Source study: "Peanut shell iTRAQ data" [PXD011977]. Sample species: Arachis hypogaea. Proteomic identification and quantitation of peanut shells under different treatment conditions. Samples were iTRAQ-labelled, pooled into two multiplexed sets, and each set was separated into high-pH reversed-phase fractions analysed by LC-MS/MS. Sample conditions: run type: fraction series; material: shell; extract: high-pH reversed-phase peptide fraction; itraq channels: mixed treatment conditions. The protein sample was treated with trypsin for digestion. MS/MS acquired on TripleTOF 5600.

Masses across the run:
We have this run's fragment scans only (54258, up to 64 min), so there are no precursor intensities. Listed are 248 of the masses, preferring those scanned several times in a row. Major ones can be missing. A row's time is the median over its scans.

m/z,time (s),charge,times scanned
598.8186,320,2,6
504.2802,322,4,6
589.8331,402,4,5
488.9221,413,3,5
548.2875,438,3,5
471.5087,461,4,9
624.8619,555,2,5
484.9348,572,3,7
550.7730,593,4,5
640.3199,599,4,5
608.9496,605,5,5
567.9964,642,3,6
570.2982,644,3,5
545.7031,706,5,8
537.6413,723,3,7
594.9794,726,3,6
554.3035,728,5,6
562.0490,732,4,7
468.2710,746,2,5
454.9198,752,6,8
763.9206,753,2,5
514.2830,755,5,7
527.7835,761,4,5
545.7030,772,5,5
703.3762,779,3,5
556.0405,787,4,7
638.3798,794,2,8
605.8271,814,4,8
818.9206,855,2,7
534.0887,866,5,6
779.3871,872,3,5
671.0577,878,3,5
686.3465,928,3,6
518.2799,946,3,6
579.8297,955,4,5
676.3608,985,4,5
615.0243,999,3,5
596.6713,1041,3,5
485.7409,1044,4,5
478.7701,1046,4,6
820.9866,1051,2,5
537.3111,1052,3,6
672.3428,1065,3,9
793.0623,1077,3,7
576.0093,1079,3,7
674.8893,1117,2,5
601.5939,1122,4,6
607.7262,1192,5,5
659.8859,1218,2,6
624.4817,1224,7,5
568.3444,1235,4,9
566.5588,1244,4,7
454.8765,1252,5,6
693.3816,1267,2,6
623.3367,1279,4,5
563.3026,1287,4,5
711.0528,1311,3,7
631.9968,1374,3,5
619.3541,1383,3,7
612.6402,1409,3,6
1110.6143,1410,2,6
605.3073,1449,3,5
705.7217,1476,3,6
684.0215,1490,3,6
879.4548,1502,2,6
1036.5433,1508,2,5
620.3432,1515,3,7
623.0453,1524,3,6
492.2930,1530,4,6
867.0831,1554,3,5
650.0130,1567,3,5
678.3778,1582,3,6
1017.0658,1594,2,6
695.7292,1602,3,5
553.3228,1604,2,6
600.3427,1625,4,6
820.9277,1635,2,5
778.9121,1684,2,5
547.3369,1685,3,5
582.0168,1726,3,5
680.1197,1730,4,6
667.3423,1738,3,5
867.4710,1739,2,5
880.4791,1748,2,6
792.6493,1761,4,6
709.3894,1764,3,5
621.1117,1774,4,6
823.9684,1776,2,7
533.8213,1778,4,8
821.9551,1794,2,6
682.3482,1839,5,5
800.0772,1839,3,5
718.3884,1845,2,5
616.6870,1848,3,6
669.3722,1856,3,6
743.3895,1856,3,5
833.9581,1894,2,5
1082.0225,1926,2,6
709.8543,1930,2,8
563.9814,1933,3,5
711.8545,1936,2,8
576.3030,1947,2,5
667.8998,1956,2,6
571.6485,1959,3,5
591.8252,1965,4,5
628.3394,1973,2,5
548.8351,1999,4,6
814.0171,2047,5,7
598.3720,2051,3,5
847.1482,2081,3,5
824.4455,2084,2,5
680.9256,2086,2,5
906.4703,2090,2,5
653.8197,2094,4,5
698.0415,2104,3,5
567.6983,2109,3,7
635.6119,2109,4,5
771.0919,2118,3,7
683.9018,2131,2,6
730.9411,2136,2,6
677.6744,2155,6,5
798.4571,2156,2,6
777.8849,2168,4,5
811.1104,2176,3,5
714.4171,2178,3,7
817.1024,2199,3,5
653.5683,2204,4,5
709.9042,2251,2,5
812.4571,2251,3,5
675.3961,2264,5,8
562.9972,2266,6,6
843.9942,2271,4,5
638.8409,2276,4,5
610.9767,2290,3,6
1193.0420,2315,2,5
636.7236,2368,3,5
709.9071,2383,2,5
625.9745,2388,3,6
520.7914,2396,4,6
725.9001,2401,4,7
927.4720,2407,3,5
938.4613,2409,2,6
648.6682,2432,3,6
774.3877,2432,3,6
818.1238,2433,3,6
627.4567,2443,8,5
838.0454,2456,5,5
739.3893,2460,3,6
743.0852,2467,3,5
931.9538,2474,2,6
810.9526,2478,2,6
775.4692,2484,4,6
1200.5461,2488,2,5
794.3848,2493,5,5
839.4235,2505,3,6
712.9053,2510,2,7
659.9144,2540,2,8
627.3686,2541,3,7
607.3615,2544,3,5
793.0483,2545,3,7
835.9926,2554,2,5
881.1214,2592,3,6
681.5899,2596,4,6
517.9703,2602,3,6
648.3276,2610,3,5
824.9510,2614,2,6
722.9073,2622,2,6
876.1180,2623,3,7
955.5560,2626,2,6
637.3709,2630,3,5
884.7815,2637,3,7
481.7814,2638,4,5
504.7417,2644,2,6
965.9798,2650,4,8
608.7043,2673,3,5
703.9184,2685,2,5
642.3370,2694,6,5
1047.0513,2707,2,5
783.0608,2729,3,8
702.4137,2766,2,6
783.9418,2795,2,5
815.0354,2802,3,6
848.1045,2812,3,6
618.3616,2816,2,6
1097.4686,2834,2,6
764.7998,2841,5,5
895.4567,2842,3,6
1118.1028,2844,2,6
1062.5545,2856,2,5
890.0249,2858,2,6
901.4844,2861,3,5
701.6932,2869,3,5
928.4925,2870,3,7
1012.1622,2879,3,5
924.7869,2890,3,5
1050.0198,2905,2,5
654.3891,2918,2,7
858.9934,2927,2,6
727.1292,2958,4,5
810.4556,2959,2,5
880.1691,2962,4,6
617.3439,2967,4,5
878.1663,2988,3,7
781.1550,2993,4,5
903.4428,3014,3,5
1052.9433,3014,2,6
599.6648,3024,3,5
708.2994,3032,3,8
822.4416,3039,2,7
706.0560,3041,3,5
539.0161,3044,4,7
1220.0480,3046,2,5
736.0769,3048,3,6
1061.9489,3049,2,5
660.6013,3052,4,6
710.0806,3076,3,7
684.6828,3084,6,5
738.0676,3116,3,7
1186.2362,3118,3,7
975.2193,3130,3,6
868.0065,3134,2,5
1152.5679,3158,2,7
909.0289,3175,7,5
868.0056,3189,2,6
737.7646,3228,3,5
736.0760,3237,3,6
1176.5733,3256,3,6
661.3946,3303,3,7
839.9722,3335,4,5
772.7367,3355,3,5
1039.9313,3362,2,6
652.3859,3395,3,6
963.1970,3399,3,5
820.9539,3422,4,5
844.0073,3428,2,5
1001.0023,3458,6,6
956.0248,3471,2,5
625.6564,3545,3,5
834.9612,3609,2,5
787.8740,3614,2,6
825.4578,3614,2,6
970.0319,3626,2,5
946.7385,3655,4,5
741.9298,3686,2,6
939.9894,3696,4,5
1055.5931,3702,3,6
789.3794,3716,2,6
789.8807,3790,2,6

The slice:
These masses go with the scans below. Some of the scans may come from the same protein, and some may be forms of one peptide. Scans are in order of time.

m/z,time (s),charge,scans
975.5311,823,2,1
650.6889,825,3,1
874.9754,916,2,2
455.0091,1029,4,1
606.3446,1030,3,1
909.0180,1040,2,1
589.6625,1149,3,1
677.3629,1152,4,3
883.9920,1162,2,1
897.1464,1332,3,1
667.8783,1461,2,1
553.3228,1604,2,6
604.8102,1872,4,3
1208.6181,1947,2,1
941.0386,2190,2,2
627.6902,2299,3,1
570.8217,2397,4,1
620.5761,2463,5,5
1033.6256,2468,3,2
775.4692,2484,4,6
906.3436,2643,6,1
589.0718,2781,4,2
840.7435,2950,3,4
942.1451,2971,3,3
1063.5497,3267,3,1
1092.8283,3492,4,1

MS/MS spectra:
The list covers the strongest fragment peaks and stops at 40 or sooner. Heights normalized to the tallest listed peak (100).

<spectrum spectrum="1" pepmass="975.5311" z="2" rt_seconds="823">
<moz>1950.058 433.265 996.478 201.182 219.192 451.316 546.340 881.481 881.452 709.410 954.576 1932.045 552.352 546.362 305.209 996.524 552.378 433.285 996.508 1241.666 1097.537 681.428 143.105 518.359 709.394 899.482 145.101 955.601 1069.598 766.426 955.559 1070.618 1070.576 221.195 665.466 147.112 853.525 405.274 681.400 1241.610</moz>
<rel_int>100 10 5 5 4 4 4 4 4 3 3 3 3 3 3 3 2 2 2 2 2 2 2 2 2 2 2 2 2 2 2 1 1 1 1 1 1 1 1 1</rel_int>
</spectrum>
Best candidate: [+304.2054]-QLYGDN[+0.9840]TSTITK[+304.2054]
P(correct): 0.99
Fragment annotation:
intact tag: 305.209
a1: 405.274
b1: 433.265
y1: 451.316
a2: 518.359
b2: 546.362
a3: 681.428
b3: 709.410
b4: 766.426
y5: 853.525
b5: 881.481
y6: 954.576
b6: 996.508
y7: 1069.598
b7: 1097.537
y9: 1241.666
precursor: 1950.058

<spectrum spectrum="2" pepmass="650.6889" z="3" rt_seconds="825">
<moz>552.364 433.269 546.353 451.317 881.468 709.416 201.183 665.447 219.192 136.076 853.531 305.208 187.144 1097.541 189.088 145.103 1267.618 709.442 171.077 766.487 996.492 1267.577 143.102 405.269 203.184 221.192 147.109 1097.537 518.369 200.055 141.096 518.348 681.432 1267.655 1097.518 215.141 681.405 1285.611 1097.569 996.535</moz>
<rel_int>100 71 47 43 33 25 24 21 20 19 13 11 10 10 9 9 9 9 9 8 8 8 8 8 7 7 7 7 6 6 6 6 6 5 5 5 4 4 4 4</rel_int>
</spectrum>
The same neutral mass as scan 1, in a different charge state and at about the same time. Recurring here: that scan's b1, b2, b3, b5, b6, b7, y1 and y5.
Best candidate: [+304.2054]-QLYGDN[+0.9840]TSTITK[+304.2054]
P(correct): 0.99
Fragment annotation:
imm(Y): 136.076
a1: 405.269
b1: 433.269
y1: 451.317
b2: 546.353
y2: 552.364
y3: 665.447
a3: 681.432
b3: 709.416
y4: 766.487
y5: 853.531
b5: 881.468
b6: 996.492
b7: 1097.541
b9-H2O: 1267.618
b9: 1285.611

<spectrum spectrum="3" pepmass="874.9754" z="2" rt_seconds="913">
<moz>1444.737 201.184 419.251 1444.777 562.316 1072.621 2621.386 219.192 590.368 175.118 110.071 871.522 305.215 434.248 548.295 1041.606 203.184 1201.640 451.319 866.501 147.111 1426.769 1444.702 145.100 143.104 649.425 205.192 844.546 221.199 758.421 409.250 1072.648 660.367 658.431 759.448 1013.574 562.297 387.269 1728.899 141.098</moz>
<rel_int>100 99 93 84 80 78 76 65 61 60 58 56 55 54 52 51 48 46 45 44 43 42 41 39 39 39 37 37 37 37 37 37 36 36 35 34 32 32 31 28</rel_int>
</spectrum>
Best candidate: [+304.2054]-NEEGGNSVATVVLR
P(correct): 0.90
Fragment annotation:
y1: 175.118
y3: 387.269
b1: 419.251
b2: 548.295
y6: 658.431
y11: 1072.621
y12: 1201.640
b12-NH3: 1444.737

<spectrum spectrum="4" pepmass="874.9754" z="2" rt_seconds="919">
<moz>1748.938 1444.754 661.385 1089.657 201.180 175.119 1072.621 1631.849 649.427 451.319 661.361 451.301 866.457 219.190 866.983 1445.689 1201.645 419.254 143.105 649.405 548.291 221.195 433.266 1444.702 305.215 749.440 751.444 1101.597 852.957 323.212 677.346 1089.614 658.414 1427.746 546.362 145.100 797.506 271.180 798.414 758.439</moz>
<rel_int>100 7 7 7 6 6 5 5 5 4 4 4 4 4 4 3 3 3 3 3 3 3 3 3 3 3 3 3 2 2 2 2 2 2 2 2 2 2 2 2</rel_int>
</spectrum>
Same precursor as scan 3 and at about the same time. Recurring here: scan 3's b1, b2, y1, y11 and y12.
Best candidate: [+304.2054]-NEEGGNSVATVVLR
P(correct): 0.90
Fragment annotation:
y1: 175.119
y2-NH3: 271.180
b1: 419.254
b2: 548.291
y6: 658.414
b3: 677.346
precursor-NH3(2+): 866.457
y11: 1072.621
y12: 1201.645
b12-NH3: 1444.702
precursor: 1748.938

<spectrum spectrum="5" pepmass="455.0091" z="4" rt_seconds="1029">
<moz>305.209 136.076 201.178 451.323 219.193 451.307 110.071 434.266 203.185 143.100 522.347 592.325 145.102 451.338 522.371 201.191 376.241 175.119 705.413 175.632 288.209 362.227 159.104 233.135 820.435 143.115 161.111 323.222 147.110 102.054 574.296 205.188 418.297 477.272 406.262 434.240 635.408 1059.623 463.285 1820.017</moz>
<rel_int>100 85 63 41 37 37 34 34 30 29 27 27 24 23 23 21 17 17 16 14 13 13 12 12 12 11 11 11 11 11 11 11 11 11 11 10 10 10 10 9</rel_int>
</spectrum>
Best candidate: [+304.2054]-ETGLDQYAIAK[+304.2054]
P(correct): 0.98
Fragment annotation:
imm(E): 102.054
imm(Y): 136.076
a1: 406.262
y1: 451.323
y2: 522.347
b3: 592.325
b4: 705.413
b5: 820.435

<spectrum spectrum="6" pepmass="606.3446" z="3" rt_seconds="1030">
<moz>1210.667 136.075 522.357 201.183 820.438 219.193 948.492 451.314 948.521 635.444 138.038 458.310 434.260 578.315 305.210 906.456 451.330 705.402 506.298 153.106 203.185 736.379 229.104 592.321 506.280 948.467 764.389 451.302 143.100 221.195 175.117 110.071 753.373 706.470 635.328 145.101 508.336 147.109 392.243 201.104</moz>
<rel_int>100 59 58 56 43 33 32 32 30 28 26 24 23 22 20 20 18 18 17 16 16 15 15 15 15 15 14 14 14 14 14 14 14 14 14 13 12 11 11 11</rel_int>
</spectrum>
The same neutral mass as scan 5, at another charge and at about the same time. The peaks in common include scan 5's b3, b4, b5, y1 and y2.
Best candidate: [+304.2054]-ETGLDQYAIAK[+304.2054]
P(correct): 0.99
Fragment annotation:
imm(Y): 136.075
intact tag: 305.210
b1: 434.260
y1: 451.314
y2: 522.357
b3: 592.321
y3: 635.444
b4: 705.402
y4: 706.470
b5: 820.438
b6: 948.492

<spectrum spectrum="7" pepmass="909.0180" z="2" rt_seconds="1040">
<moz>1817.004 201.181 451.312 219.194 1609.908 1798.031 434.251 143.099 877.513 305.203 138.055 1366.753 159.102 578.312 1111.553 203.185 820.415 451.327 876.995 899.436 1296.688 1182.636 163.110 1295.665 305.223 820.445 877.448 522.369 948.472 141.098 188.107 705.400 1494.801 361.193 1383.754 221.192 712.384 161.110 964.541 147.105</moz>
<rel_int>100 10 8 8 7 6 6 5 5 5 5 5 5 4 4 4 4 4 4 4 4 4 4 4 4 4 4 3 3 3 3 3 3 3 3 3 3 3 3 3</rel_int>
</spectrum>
The same neutral mass as scan 6, in a different charge state and at about the same time. Shared peaks include that scan's b1, b4, b6 and y1.
Best candidate: [+304.2054]-ETGLDQYAIAK[+304.2054]
P(correct): 0.90
Fragment annotation:
b1: 434.251
y1: 451.312
b4: 705.400
b5: 820.415
b6: 948.472
b7: 1111.553
b9: 1295.665
y10-NH3: 1366.753
y10: 1383.754
precursor: 1817.004

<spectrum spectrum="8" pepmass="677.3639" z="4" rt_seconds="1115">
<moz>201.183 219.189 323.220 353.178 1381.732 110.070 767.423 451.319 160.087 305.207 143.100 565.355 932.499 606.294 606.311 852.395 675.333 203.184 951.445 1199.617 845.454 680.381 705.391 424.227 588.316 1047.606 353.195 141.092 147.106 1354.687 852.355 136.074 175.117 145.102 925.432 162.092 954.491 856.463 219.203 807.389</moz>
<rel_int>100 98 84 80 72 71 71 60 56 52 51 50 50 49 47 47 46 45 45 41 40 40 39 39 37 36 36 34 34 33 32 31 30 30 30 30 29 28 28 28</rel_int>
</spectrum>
Best candidate: [+304.2054]-QHVESSLGGVTVEEAISNNK[+304.2054]
P(correct): 0.60
Fragment annotation:
imm(H): 110.070
y1: 451.319
y2: 565.355
b6-H2O: 954.491
b9: 1199.617
b11-H2O: 1381.732

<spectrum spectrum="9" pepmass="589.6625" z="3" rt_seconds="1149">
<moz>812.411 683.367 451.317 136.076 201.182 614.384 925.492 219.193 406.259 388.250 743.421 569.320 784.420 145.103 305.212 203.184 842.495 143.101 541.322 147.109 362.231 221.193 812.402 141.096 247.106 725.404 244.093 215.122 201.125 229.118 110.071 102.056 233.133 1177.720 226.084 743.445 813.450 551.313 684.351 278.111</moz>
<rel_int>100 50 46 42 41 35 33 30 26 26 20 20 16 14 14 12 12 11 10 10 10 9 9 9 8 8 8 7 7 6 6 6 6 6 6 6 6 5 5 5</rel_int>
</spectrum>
Best candidate: [+304.2054]-TYNELVEYK[+304.2054]
P(correct): 0.99
Fragment annotation:
imm(E): 102.056
imm(Y): 136.076
int VE-CO: 201.125
int NE-H2O: 226.084
int VE: 229.118
int NE: 244.093
int YN: 278.111
intact tag: 305.212
b1: 406.259
y1: 451.317
a2: 541.322
b2-H2O: 551.313
b2: 569.320
y2: 614.384
b3: 683.367
y3-H2O: 725.404
y3: 743.421
b4: 812.411
y4: 842.495
b5: 925.492

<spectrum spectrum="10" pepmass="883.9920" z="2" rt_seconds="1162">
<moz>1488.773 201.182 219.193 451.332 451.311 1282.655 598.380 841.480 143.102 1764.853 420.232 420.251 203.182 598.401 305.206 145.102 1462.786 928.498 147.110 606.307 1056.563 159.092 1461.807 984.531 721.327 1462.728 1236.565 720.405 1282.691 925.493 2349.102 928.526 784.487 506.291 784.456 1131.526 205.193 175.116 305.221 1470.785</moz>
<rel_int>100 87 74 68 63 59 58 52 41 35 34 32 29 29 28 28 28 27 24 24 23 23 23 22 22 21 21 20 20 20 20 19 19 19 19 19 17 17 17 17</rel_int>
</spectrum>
Best candidate: [+304.2054]-TYNELVEYK[+304.2054]
P(correct): 0.90
Fragment annotation:
y1: 451.311
b5: 925.493

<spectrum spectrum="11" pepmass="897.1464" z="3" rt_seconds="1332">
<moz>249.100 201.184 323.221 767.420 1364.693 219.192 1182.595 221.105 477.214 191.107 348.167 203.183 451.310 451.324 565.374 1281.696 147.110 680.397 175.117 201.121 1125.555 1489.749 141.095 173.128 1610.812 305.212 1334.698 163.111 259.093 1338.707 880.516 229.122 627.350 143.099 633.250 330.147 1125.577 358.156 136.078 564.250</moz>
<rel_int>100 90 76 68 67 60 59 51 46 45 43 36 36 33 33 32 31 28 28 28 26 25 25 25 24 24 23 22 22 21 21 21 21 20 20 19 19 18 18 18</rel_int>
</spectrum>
Best candidate: [+304.2054]-Q[-17.0265]HVESSLGGVTVEEAISNNK[+304.2054]
P(correct): 0.25
Fragment annotation:
intact tag: 305.212
y1: 451.324
b8: 1125.577
b9: 1182.595
b10: 1281.696
b11-H2O: 1364.693
b13: 1610.812

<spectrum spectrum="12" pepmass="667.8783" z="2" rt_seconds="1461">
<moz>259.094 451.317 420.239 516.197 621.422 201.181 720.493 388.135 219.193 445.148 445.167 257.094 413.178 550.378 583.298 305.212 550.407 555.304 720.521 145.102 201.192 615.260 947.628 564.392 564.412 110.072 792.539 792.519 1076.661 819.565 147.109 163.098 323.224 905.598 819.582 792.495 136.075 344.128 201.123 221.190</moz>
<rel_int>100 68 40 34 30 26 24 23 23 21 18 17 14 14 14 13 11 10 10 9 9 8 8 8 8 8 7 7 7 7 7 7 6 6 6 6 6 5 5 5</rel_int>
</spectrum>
Best candidate: unidentified

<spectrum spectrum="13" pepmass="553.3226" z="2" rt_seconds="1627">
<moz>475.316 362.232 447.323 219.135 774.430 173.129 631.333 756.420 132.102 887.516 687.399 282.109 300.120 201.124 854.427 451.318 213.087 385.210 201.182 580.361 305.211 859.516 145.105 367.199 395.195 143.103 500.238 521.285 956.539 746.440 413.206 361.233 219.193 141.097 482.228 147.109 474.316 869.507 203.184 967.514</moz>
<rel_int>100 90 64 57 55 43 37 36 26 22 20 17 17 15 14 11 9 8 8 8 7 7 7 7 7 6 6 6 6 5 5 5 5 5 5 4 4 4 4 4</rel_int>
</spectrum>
Best candidate: [+304.2054]-GIPN[+0.9840]SISI
P(correct): 0.98
Fragment annotation:
y1: 132.102
y2-H2O: 201.124
int PN[+0.9840]: 213.087
y2: 219.135
int PN[+0.9840]S-H2O: 282.109
int PN[+0.9840]S: 300.120
intact tag: 305.211
b1: 362.232
int IPN[+0.9840]S: 413.206
a2: 447.323
b2: 475.316
int PN[+0.9840]SIS: 500.238
y6: 631.333
b4: 687.399
a5: 746.440
b5-H2O: 756.420
b5: 774.430
a6: 859.516
b6-H2O: 869.507
b6: 887.516
b7-H2O: 956.539

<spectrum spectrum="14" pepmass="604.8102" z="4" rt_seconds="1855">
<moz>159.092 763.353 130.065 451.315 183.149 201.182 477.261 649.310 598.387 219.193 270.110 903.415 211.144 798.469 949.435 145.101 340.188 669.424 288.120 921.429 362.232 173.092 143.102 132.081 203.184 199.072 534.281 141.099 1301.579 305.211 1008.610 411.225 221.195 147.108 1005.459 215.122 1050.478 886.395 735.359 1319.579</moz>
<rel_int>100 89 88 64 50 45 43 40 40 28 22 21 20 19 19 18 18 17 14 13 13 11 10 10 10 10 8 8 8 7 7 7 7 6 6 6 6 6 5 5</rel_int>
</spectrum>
Best candidate: [+304.2054]-GDGDNWTADTAPIEAFK[+304.2054]
P(correct): 0.99
Fragment annotation:
imm(W): 159.092
int TA: 173.092
int PI-CO: 183.149
int PI: 211.144
int TAD-H2O: 270.110
int TAD: 288.120
intact tag: 305.211
int PIE: 340.188
b1: 362.232
int APIE: 411.225
y1: 451.315
b2: 477.261
b3: 534.281
y2: 598.387
b4: 649.310
y3: 669.424
a5: 735.359
b5: 763.353
y4: 798.469
b6: 949.435
y6: 1008.610
b7: 1050.478
b10-H2O: 1319.579

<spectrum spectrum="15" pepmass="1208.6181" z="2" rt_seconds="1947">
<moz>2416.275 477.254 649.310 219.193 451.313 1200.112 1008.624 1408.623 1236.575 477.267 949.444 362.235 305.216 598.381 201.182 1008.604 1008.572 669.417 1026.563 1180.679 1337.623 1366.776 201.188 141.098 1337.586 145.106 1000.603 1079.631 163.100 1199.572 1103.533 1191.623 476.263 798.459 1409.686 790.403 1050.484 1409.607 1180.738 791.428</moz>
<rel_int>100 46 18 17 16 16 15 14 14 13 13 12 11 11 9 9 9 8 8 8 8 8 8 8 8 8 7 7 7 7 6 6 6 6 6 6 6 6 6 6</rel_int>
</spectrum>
The same neutral mass as scan 14, at another charge, but 2 min later. Recurring here: scan 14's b4, b6, b7, y1, y2, y3, y4 and y6.
Best candidate: [+304.2054]-GDGDNWTADTAPIEAFK[+304.2054]
P(correct): 0.99
Fragment annotation:
b1: 362.235
y1: 451.313
b2: 477.267
y2: 598.381
b4: 649.310
y3: 669.417
y4: 798.459
b6: 949.444
y6: 1008.604
b7: 1050.484
y7: 1079.631
y8: 1180.679
precursor-NH3(2+): 1200.112
b10: 1337.586
y10: 1366.776
b11: 1408.623

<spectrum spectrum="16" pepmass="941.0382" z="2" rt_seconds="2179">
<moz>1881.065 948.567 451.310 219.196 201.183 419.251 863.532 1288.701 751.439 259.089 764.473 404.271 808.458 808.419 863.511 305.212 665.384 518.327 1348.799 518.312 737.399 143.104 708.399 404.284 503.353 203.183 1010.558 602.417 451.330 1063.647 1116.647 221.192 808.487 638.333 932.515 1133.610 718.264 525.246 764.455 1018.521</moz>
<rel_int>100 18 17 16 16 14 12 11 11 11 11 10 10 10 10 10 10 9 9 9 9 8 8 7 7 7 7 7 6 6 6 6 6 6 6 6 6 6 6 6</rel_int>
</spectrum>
Best candidate: [+304.2054]-NVFVVFYAGEK[+304.2054]
P(correct): 0.99
Fragment annotation:
intact tag: 305.212
b1: 419.251
y1: 451.310
b2: 518.327
b3: 665.384
y4: 708.399
b4: 764.455
b5: 863.532
precursor-NH3(2+): 932.515
precursor: 1881.065

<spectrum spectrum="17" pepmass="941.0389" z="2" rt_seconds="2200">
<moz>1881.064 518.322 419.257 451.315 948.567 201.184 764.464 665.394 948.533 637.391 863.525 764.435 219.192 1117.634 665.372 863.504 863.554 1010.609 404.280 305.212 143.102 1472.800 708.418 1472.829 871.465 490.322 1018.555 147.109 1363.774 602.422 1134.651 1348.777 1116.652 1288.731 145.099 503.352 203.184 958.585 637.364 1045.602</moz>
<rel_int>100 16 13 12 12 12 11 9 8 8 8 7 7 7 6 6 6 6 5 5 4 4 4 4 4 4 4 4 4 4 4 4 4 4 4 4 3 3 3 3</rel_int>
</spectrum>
The same precursor as scan 16 and at about the same time. Shared peaks include scan 16's b1, b2, b3, b4, b5 and y1.
Best candidate: [+304.2054]-NVFVVFYAGEK[+304.2054]
P(correct): 0.99
Fragment annotation:
intact tag: 305.212
b1: 419.257
y1: 451.315
a2: 490.322
b2: 518.322
y3: 637.391
b3: 665.394
y4: 708.418
b4: 764.464
b5: 863.525
b6: 1010.609
y6: 1018.555
y7: 1117.634
y9: 1363.774
Probable second peptide in the scan: [+304.2054]-VVVTSSVSAITPSPGWPSDVVK[+304.2054], charge 3, m/z 940.87; its peaks: b2 503.352, b3 602.422, y6 948.567, y7 1134.651, y9 1288.731

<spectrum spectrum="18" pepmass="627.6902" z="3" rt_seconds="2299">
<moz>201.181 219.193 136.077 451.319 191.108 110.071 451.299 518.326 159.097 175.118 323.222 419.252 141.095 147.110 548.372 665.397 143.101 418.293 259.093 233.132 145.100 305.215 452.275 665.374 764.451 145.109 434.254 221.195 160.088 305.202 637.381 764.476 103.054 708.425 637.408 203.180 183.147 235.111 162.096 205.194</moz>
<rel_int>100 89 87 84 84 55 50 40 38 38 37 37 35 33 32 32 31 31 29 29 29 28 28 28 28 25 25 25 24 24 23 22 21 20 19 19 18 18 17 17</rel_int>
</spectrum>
The same neutral mass as scan 16, in a different charge state, but 2 min later. Recurring here: scan 16's b1, b2, b3, b4 and y1.
Best candidate: [+304.2054]-NVFVVFYAGEK[+304.2054]
P(correct): 0.99
Fragment annotation:
imm(Y): 136.077
intact tag: 305.215
b1: 419.252
y1: 451.319
b2: 518.326
y3: 637.381
a3: 637.408
b3: 665.397
y4: 708.425
b4: 764.451

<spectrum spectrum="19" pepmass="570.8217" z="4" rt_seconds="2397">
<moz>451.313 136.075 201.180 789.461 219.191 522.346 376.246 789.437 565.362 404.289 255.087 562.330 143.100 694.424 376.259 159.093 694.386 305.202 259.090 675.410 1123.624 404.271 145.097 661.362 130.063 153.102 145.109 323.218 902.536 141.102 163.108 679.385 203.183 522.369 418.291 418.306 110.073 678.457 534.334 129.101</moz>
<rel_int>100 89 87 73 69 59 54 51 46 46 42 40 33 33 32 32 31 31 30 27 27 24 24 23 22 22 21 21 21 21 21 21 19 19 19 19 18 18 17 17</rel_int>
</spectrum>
Best candidate: [+304.2054]-VTSSFQGIIDSYGVAK[+304.2054]
P(correct): 0.90
Fragment annotation:
imm(Y): 136.075
y1: 451.313
y2: 522.346
y4: 678.457
b4: 679.385

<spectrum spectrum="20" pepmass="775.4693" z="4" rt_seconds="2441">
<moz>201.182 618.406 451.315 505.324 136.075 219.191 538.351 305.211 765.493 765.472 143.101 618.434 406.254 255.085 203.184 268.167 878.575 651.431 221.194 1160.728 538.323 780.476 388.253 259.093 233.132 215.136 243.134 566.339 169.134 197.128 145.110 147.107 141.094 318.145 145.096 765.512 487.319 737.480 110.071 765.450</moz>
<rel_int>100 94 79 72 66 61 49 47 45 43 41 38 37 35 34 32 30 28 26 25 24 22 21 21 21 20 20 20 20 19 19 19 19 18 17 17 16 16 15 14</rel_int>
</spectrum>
Best candidate: [+304.2054]-TVLFLQNDGTLK[+304.2054]PVAIELSK[+304.2054]
P(correct): 0.99
Fragment annotation:
intact tag: 305.211
b1: 406.254
y1: 451.315
b2-H2O: 487.319
b2: 505.324
y2: 538.351
b3: 618.406
y3: 651.431
a4: 737.480
b4: 765.472
y4: 780.476
b5: 878.575
y8: 1160.728

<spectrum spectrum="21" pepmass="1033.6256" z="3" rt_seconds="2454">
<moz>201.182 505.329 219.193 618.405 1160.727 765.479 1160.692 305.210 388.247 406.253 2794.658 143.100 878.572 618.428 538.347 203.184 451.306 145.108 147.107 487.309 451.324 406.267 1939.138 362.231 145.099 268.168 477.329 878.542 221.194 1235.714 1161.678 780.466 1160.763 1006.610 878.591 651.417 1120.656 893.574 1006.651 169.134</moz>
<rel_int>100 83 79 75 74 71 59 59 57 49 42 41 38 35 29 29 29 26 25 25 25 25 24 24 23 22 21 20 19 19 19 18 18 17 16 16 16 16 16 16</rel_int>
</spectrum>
The same neutral mass as scan 20, at another charge and at about the same time. The peaks in common include that scan's b2, b3, b4, b5, y1, y2, y4 and y8.
Best candidate: [+304.2054]-TVLFLQNDGTLK[+304.2054]PVAIELSK[+304.2054]
P(correct): 0.99
Fragment annotation:
int PVA: 268.168
intact tag: 305.210
b1: 406.267
y1: 451.324
a2: 477.329
b2-H2O: 487.309
b2: 505.329
y2: 538.347
b3: 618.405
b4: 765.479
y4: 780.466
b5: 878.572
y5: 893.574
b6: 1006.610
b7: 1120.656
y8: 1160.727
b8: 1235.714
b12: 1939.138

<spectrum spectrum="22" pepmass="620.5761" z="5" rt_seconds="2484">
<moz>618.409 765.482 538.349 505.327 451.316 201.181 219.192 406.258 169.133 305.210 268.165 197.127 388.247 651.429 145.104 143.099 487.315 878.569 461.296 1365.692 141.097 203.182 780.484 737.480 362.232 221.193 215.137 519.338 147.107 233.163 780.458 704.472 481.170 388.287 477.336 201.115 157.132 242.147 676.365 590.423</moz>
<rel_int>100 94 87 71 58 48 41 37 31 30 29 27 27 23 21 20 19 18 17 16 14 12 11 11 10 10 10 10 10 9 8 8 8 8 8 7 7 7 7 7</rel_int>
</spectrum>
Same neutral mass as scan 20, in a different charge state. The peaks in common include scan 20's b2, b3, b4, b5, y1, y2, y3 and y4.
Best candidate: [+304.2054]-TVLFLQNDGTLK[+304.2054]PVAIELSK[+304.2054]
P(correct): 0.90
Fragment annotation:
int PV-CO: 169.133
int PV: 197.127
int TL: 215.137
int LQ: 242.147
int PVA: 268.165
intact tag: 305.210
b1: 406.258
y1: 451.316
a2: 477.336
b2-H2O: 487.315
b2: 505.327
y2: 538.349
a3: 590.423
b3: 618.409
y3: 651.429
a4: 737.480
b4: 765.482
y4: 780.484
b5: 878.569

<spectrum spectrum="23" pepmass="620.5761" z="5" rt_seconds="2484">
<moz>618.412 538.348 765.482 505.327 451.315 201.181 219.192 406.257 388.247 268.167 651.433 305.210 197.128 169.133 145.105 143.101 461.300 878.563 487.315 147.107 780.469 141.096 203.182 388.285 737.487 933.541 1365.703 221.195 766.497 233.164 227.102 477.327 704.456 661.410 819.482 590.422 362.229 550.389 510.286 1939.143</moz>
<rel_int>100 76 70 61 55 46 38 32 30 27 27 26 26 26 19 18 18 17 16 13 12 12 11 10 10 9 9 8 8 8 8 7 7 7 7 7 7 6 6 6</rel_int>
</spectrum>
Same precursor as scan 22 and at about the same time. The peaks in common include that scan's b2, b3, b4, b5, y1, y2, y3 and y4.
Best candidate: [+304.2054]-TVLFLQNDGTLK[+304.2054]PVAIELSK[+304.2054]
P(correct): 0.99
Fragment annotation:
int PV-CO: 169.133
int PV: 197.128
int PVA: 268.167
intact tag: 305.210
b1: 406.257
y1: 451.315
a2: 477.327
b2-H2O: 487.315
b2: 505.327
y2: 538.348
a3: 590.422
b3: 618.412
y3: 651.433
int GTLK[+304.2054]: 704.456
a4: 737.487
b4: 765.482
y4: 780.469
b5: 878.563
b12: 1939.143

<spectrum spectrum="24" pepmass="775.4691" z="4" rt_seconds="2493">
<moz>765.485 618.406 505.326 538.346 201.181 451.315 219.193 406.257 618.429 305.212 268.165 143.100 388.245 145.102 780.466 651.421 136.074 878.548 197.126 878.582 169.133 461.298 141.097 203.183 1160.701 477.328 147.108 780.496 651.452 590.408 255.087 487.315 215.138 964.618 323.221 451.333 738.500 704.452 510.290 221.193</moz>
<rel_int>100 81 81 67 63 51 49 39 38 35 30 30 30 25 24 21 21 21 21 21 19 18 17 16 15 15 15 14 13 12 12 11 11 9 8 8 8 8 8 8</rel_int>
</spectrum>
The same precursor as scan 20. Recurring here: that scan's b1, b2, b3, b4, y1, y2, y3 and y4.
Best candidate: [+304.2054]-TVLFLQNDGTLK[+304.2054]PVAIELSK[+304.2054]
P(correct): 0.90
Fragment annotation:
int PV-CO: 169.133
int PV: 197.126
int TL: 215.138
int PVA: 268.165
intact tag: 305.212
b1: 406.257
y1: 451.315
a2: 477.328
b2-H2O: 487.315
b2: 505.326
int PVAIE: 510.290
y2: 538.346
a3: 590.408
b3: 618.406
y3: 651.421
int GTLK[+304.2054]: 704.452
b4: 765.485
y4: 780.466
b5: 878.548
y8: 1160.701

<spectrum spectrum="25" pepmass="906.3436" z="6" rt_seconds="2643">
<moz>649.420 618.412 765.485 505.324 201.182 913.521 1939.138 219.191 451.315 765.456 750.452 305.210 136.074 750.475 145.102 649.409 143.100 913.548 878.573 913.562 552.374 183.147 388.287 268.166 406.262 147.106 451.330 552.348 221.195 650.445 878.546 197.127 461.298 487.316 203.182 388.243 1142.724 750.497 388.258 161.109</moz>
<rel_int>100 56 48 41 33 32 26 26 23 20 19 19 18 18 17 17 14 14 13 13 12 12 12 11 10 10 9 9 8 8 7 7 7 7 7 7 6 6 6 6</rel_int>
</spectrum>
Relative to scan 21, this peptide measures about 2334.16 Da heavier. Shared peaks include scan 21's b1, b2, b3, b4, b5, b12 and y1.
Best candidate: [+304.2054]-TVLFLQNDGTLK[+304.2054]PVAIELSK[+304.2054]PNPQGDNYGPISTVYTPTK[+304.2054]
P(correct): 0.90
Fragment annotation:
imm(Y): 136.074
int PV: 197.127
int PVA: 268.166
b1: 406.262
y1: 451.315
b2-H2O: 487.316
b2: 505.324
y2: 552.374
b3: 618.412
y3: 649.420
y4: 750.475
b4: 765.485
b5: 878.573
y5: 913.521
b12: 1939.138

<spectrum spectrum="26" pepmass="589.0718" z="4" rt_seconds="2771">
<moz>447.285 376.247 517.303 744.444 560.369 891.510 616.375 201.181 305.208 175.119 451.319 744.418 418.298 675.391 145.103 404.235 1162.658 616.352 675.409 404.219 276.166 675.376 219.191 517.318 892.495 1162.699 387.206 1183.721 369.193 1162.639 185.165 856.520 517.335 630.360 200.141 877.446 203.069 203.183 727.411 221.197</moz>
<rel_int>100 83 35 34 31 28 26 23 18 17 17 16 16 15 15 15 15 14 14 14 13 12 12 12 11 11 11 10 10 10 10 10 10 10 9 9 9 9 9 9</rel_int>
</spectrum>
Best candidate: [+304.2054]-AAIDSN[+0.9840]SQVGTIFQVLQTR
P(correct): 0.80
Other contenders: [+304.2054]-AAIDSNSQVGTIFQVLQTR picked at isotope +1, probability 0.05
Fragment annotation for the first candidate:
y1: 175.119
y2: 276.166
b1: 376.247
y3-NH3: 387.206
y3: 404.219
b2: 447.285
y4: 517.303
b3: 560.369
y5: 616.375
b4: 675.391
y6-NH3: 727.411
b5-H2O: 744.418
y6: 744.444
b6: 877.446
y7: 891.510
y10: 1162.658

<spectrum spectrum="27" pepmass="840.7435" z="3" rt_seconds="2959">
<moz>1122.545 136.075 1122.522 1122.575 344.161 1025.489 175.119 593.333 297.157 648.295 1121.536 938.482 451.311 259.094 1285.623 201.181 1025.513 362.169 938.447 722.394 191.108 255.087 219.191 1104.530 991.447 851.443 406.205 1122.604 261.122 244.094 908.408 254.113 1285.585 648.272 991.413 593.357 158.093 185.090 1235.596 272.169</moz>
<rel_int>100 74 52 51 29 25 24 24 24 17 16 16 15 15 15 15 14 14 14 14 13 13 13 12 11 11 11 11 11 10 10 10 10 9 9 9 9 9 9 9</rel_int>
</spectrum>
Best candidate: YGPAQMPYTLLYPSSEEGLTFR
P(correct): 0.90
Fragment annotation:
imm(Y): 136.075
y1-NH3: 158.093
y1: 175.119
int PS: 185.090
int EE: 259.094
int PY: 261.122
int PAQ: 297.157
int PYT-H2O: 344.161
int PYT: 362.169
y3-NH3: 406.205
y5: 593.333
b6: 648.272
y6: 722.394
b8: 908.408
y8: 938.447
b9-H2O: 991.447
y9: 1025.489
b10-H2O: 1104.530
b10: 1122.522
y10: 1122.545
b11: 1235.596
y11: 1285.623

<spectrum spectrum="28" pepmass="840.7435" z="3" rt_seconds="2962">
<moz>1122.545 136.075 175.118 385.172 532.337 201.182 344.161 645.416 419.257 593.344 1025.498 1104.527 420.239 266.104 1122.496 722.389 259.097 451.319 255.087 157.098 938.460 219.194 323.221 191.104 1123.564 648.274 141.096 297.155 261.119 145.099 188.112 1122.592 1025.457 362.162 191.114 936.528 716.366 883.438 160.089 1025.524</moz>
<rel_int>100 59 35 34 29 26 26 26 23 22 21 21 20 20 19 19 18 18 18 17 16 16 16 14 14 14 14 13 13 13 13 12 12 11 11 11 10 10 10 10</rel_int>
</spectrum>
Same precursor as scan 27 and at about the same time. Shared peaks include scan 27's b6, b10, y1, y5, y6, y8 and y9.
Best candidate: YGPAQMPYTLLYPSSEEGLTFR
P(correct): 0.90
Fragment annotation:
imm(Y): 136.075
y1: 175.118
int PAQ: 297.155
y5: 593.344
b6: 648.274
y6: 722.389
y8: 938.460
y9: 1025.498
b10-H2O: 1104.527
b10: 1122.545

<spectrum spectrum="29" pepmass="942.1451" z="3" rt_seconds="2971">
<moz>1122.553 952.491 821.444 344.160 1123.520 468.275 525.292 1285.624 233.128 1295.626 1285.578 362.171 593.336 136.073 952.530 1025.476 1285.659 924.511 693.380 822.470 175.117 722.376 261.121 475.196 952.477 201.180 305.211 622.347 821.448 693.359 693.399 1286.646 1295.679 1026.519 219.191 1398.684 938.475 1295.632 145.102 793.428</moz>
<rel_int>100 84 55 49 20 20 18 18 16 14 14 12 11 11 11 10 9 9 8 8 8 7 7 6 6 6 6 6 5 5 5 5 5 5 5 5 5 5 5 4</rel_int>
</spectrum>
Relative to scan 27, the neutral mass is about 304.20 Da heavier. The peaks in common include that scan's y1, y5, y9, y10 and y11. Shifted by that mass: that scan's b6 to 952.491.
Best candidate: [+304.2054]-YGPAQMPYTLLYPSSEEGLTFR
P(correct): 0.99
Fragment annotation:
imm(Y): 136.073
y1: 175.117
int PY-CO: 233.128
int PY: 261.121
intact tag: 305.211
int PYT-H2O: 344.160
int PYT: 362.171
b1: 468.275
b2: 525.292
y5: 593.336
b3: 622.347
b4: 693.380
y6: 722.376
b5: 821.444
y8: 938.475
b6: 952.491
y9: 1025.476
y10: 1122.553
y11: 1285.624
b9-H2O: 1295.632
y12: 1398.684

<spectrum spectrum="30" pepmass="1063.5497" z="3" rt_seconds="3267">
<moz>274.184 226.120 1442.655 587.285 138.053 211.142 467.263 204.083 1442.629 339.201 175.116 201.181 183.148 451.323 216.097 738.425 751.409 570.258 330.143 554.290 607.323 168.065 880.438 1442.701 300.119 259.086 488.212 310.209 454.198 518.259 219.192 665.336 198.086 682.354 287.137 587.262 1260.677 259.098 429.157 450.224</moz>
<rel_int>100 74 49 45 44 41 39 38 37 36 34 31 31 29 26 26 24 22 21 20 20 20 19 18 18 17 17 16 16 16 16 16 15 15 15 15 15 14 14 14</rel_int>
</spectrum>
Best candidate: SASQNVIPQLQSALPLVGQTEFNTFEDVR
P(correct): 0.90
Fragment annotation:
y1: 175.116
y2: 274.184
int ASQ: 287.137
int SQN: 330.143
int IPQ: 339.201
int PQLQ: 467.263
b5: 488.212
y4: 518.259
b6-NH3: 570.258
b6: 587.285
y5: 665.336
b7-H2O: 682.354
y12: 1442.655

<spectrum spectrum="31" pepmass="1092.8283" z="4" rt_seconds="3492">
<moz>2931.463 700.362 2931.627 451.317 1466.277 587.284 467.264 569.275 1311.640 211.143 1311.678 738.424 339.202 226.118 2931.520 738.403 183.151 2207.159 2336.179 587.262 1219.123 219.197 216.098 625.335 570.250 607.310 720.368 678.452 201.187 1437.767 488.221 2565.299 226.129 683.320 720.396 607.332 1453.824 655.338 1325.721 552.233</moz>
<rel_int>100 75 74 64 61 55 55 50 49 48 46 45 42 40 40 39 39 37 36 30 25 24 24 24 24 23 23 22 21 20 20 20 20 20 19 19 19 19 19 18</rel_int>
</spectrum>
Compared with scan 30, the neutral mass is about 1179.66 Da heavier. The peaks in common include that scan's b5 and b6. Shifted by that mass: that scan's y2 to 1453.824 (y10 here).
Best candidate: SASQNVIPQLQSALPLVGQTEFNTFEDVRDLYEGGIK[+304.2054]
P(correct): 0.90
Fragment annotation:
int IP-CO: 183.151
int IP: 211.143
int SQ: 216.098
int PQ: 226.118
int IPQ: 339.202
y1: 451.317
int PQLQ: 467.264
b5: 488.221
b6-H2O: 569.275
b6-NH3: 570.250
b6: 587.284
int PQLQSA: 625.335
y4: 678.452
b7: 700.362
y18(2+): 1219.123
y20(2+): 1311.640
b14: 1437.767
y10: 1453.824
y23(2+): 1466.277
y16: 2207.159
y17: 2336.179
y19: 2565.299
y23: 2931.520

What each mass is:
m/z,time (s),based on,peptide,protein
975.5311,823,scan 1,[+304.2054]-QLYGDN[+0.9840]TSTITK[+304.2054],Lipoxygenase (A0A444XH89)
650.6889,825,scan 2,[+304.2054]-QLYGDN[+0.9840]TSTITK[+304.2054],Lipoxygenase (A0A444XH89)
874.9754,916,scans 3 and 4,[+304.2054]-NEEGGNSVATVVLR,CCT-theta (A0A445B155)
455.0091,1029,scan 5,[+304.2054]-ETGLDQYAIAK[+304.2054],CCT-theta (A0A445B155)
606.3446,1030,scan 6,[+304.2054]-ETGLDQYAIAK[+304.2054],CCT-theta (A0A445B155)
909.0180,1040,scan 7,[+304.2054]-ETGLDQYAIAK[+304.2054],CCT-theta (A0A445B155)
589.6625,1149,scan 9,[+304.2054]-TYNELVEYK[+304.2054],V-type proton ATPase subunit a (A0A445A8H3)
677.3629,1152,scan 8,[+304.2054]-QHVESSLGGVTVEEAISNNK[+304.2054] (uncertain),"Lipoxygenase (A0A444XH89), if the peptide is right"
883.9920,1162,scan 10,[+304.2054]-TYNELVEYK[+304.2054],V-type proton ATPase subunit a (A0A445A8H3)
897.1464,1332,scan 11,[+304.2054]-Q[-17.0265]HVESSLGGVTVEEAISNNK[+304.2054] (only a guess),"Lipoxygenase (A0A444XH89), if the peptide is right"
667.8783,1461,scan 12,no label,-
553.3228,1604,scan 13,[+304.2054]-GIPN[+0.9840]SISI,Lipoxygenase (A0A444XH89)
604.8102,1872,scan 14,[+304.2054]-GDGDNWTADTAPIEAFK[+304.2054],Lipoxygenase (A0A444XH89)
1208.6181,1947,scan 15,[+304.2054]-GDGDNWTADTAPIEAFK[+304.2054],Lipoxygenase (A0A444XH89)
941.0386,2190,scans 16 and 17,[+304.2054]-NVFVVFYAGEK[+304.2054],V-type proton ATPase subunit a (A0A445A8H3)
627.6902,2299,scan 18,[+304.2054]-NVFVVFYAGEK[+304.2054],V-type proton ATPase subunit a (A0A445A8H3)
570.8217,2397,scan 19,[+304.2054]-VTSSFQGIIDSYGVAK[+304.2054],V-type proton ATPase subunit a (A0A445A8H3)
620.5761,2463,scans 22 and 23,[+304.2054]-TVLFLQNDGTLK[+304.2054]PVAIELSK[+304.2054],Lipoxygenase (A0A444XH89)
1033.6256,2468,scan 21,[+304.2054]-TVLFLQNDGTLK[+304.2054]PVAIELSK[+304.2054],Lipoxygenase (A0A444XH89)
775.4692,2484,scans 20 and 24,[+304.2054]-TVLFLQNDGTLK[+304.2054]PVAIELSK[+304.2054],Lipoxygenase (A0A444XH89)
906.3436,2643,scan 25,[+304.2054]-TVLFLQNDGTLK[+304.2054]PVAIELSK[+304.2054]PNPQGDNYGPISTVYTPTK[+304.2054],Lipoxygenase (A0A444XH89)
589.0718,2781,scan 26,[+304.2054]-AAIDSN[+0.9840]SQVGTIFQVLQTR (uncertain),V-type proton ATPase subunit a (A0A445A8H3)
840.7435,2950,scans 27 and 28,YGPAQMPYTLLYPSSEEGLTFR,Lipoxygenase (A0A444XH89)
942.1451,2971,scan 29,[+304.2054]-YGPAQMPYTLLYPSSEEGLTFR,Lipoxygenase (A0A444XH89)
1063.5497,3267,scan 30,SASQNVIPQLQSALPLVGQTEFNTFEDVR,Lipoxygenase (A0A444XH89)
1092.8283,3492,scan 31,SASQNVIPQLQSALPLVGQTEFNTFEDVRDLYEGGIK[+304.2054],Lipoxygenase (A0A444XH89)

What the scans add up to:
- Scans 1, 2, 13, 14, 15, 20, 21, 22, 23, 24, 25, 27, 28, 29, 30 and 31: 8 peptides of Lipoxygenase (Ahy_B09g095845, A0A444XH89). These scans cover residues 289-325, 401-412, 461-499, 796-812 and 838-867 of its 867 residues. Scans 8 and 11 may belong here too.
- Scans 3, 4, 5, 6 and 7: 2 peptides of CCT-theta (Ahy_A10g046958, A0A445B155). These scans cover residues 369-382 and 434-444 of its 547 residues.
- Scans 9, 10, 16, 17, 18, 19 and 26: 4 peptides of V-type proton ATPase subunit a (Ahy_B03g068060, A0A445A8H3). These scans cover residues 129-137, 241-251, 363-381 and 393-408 of its 820 residues.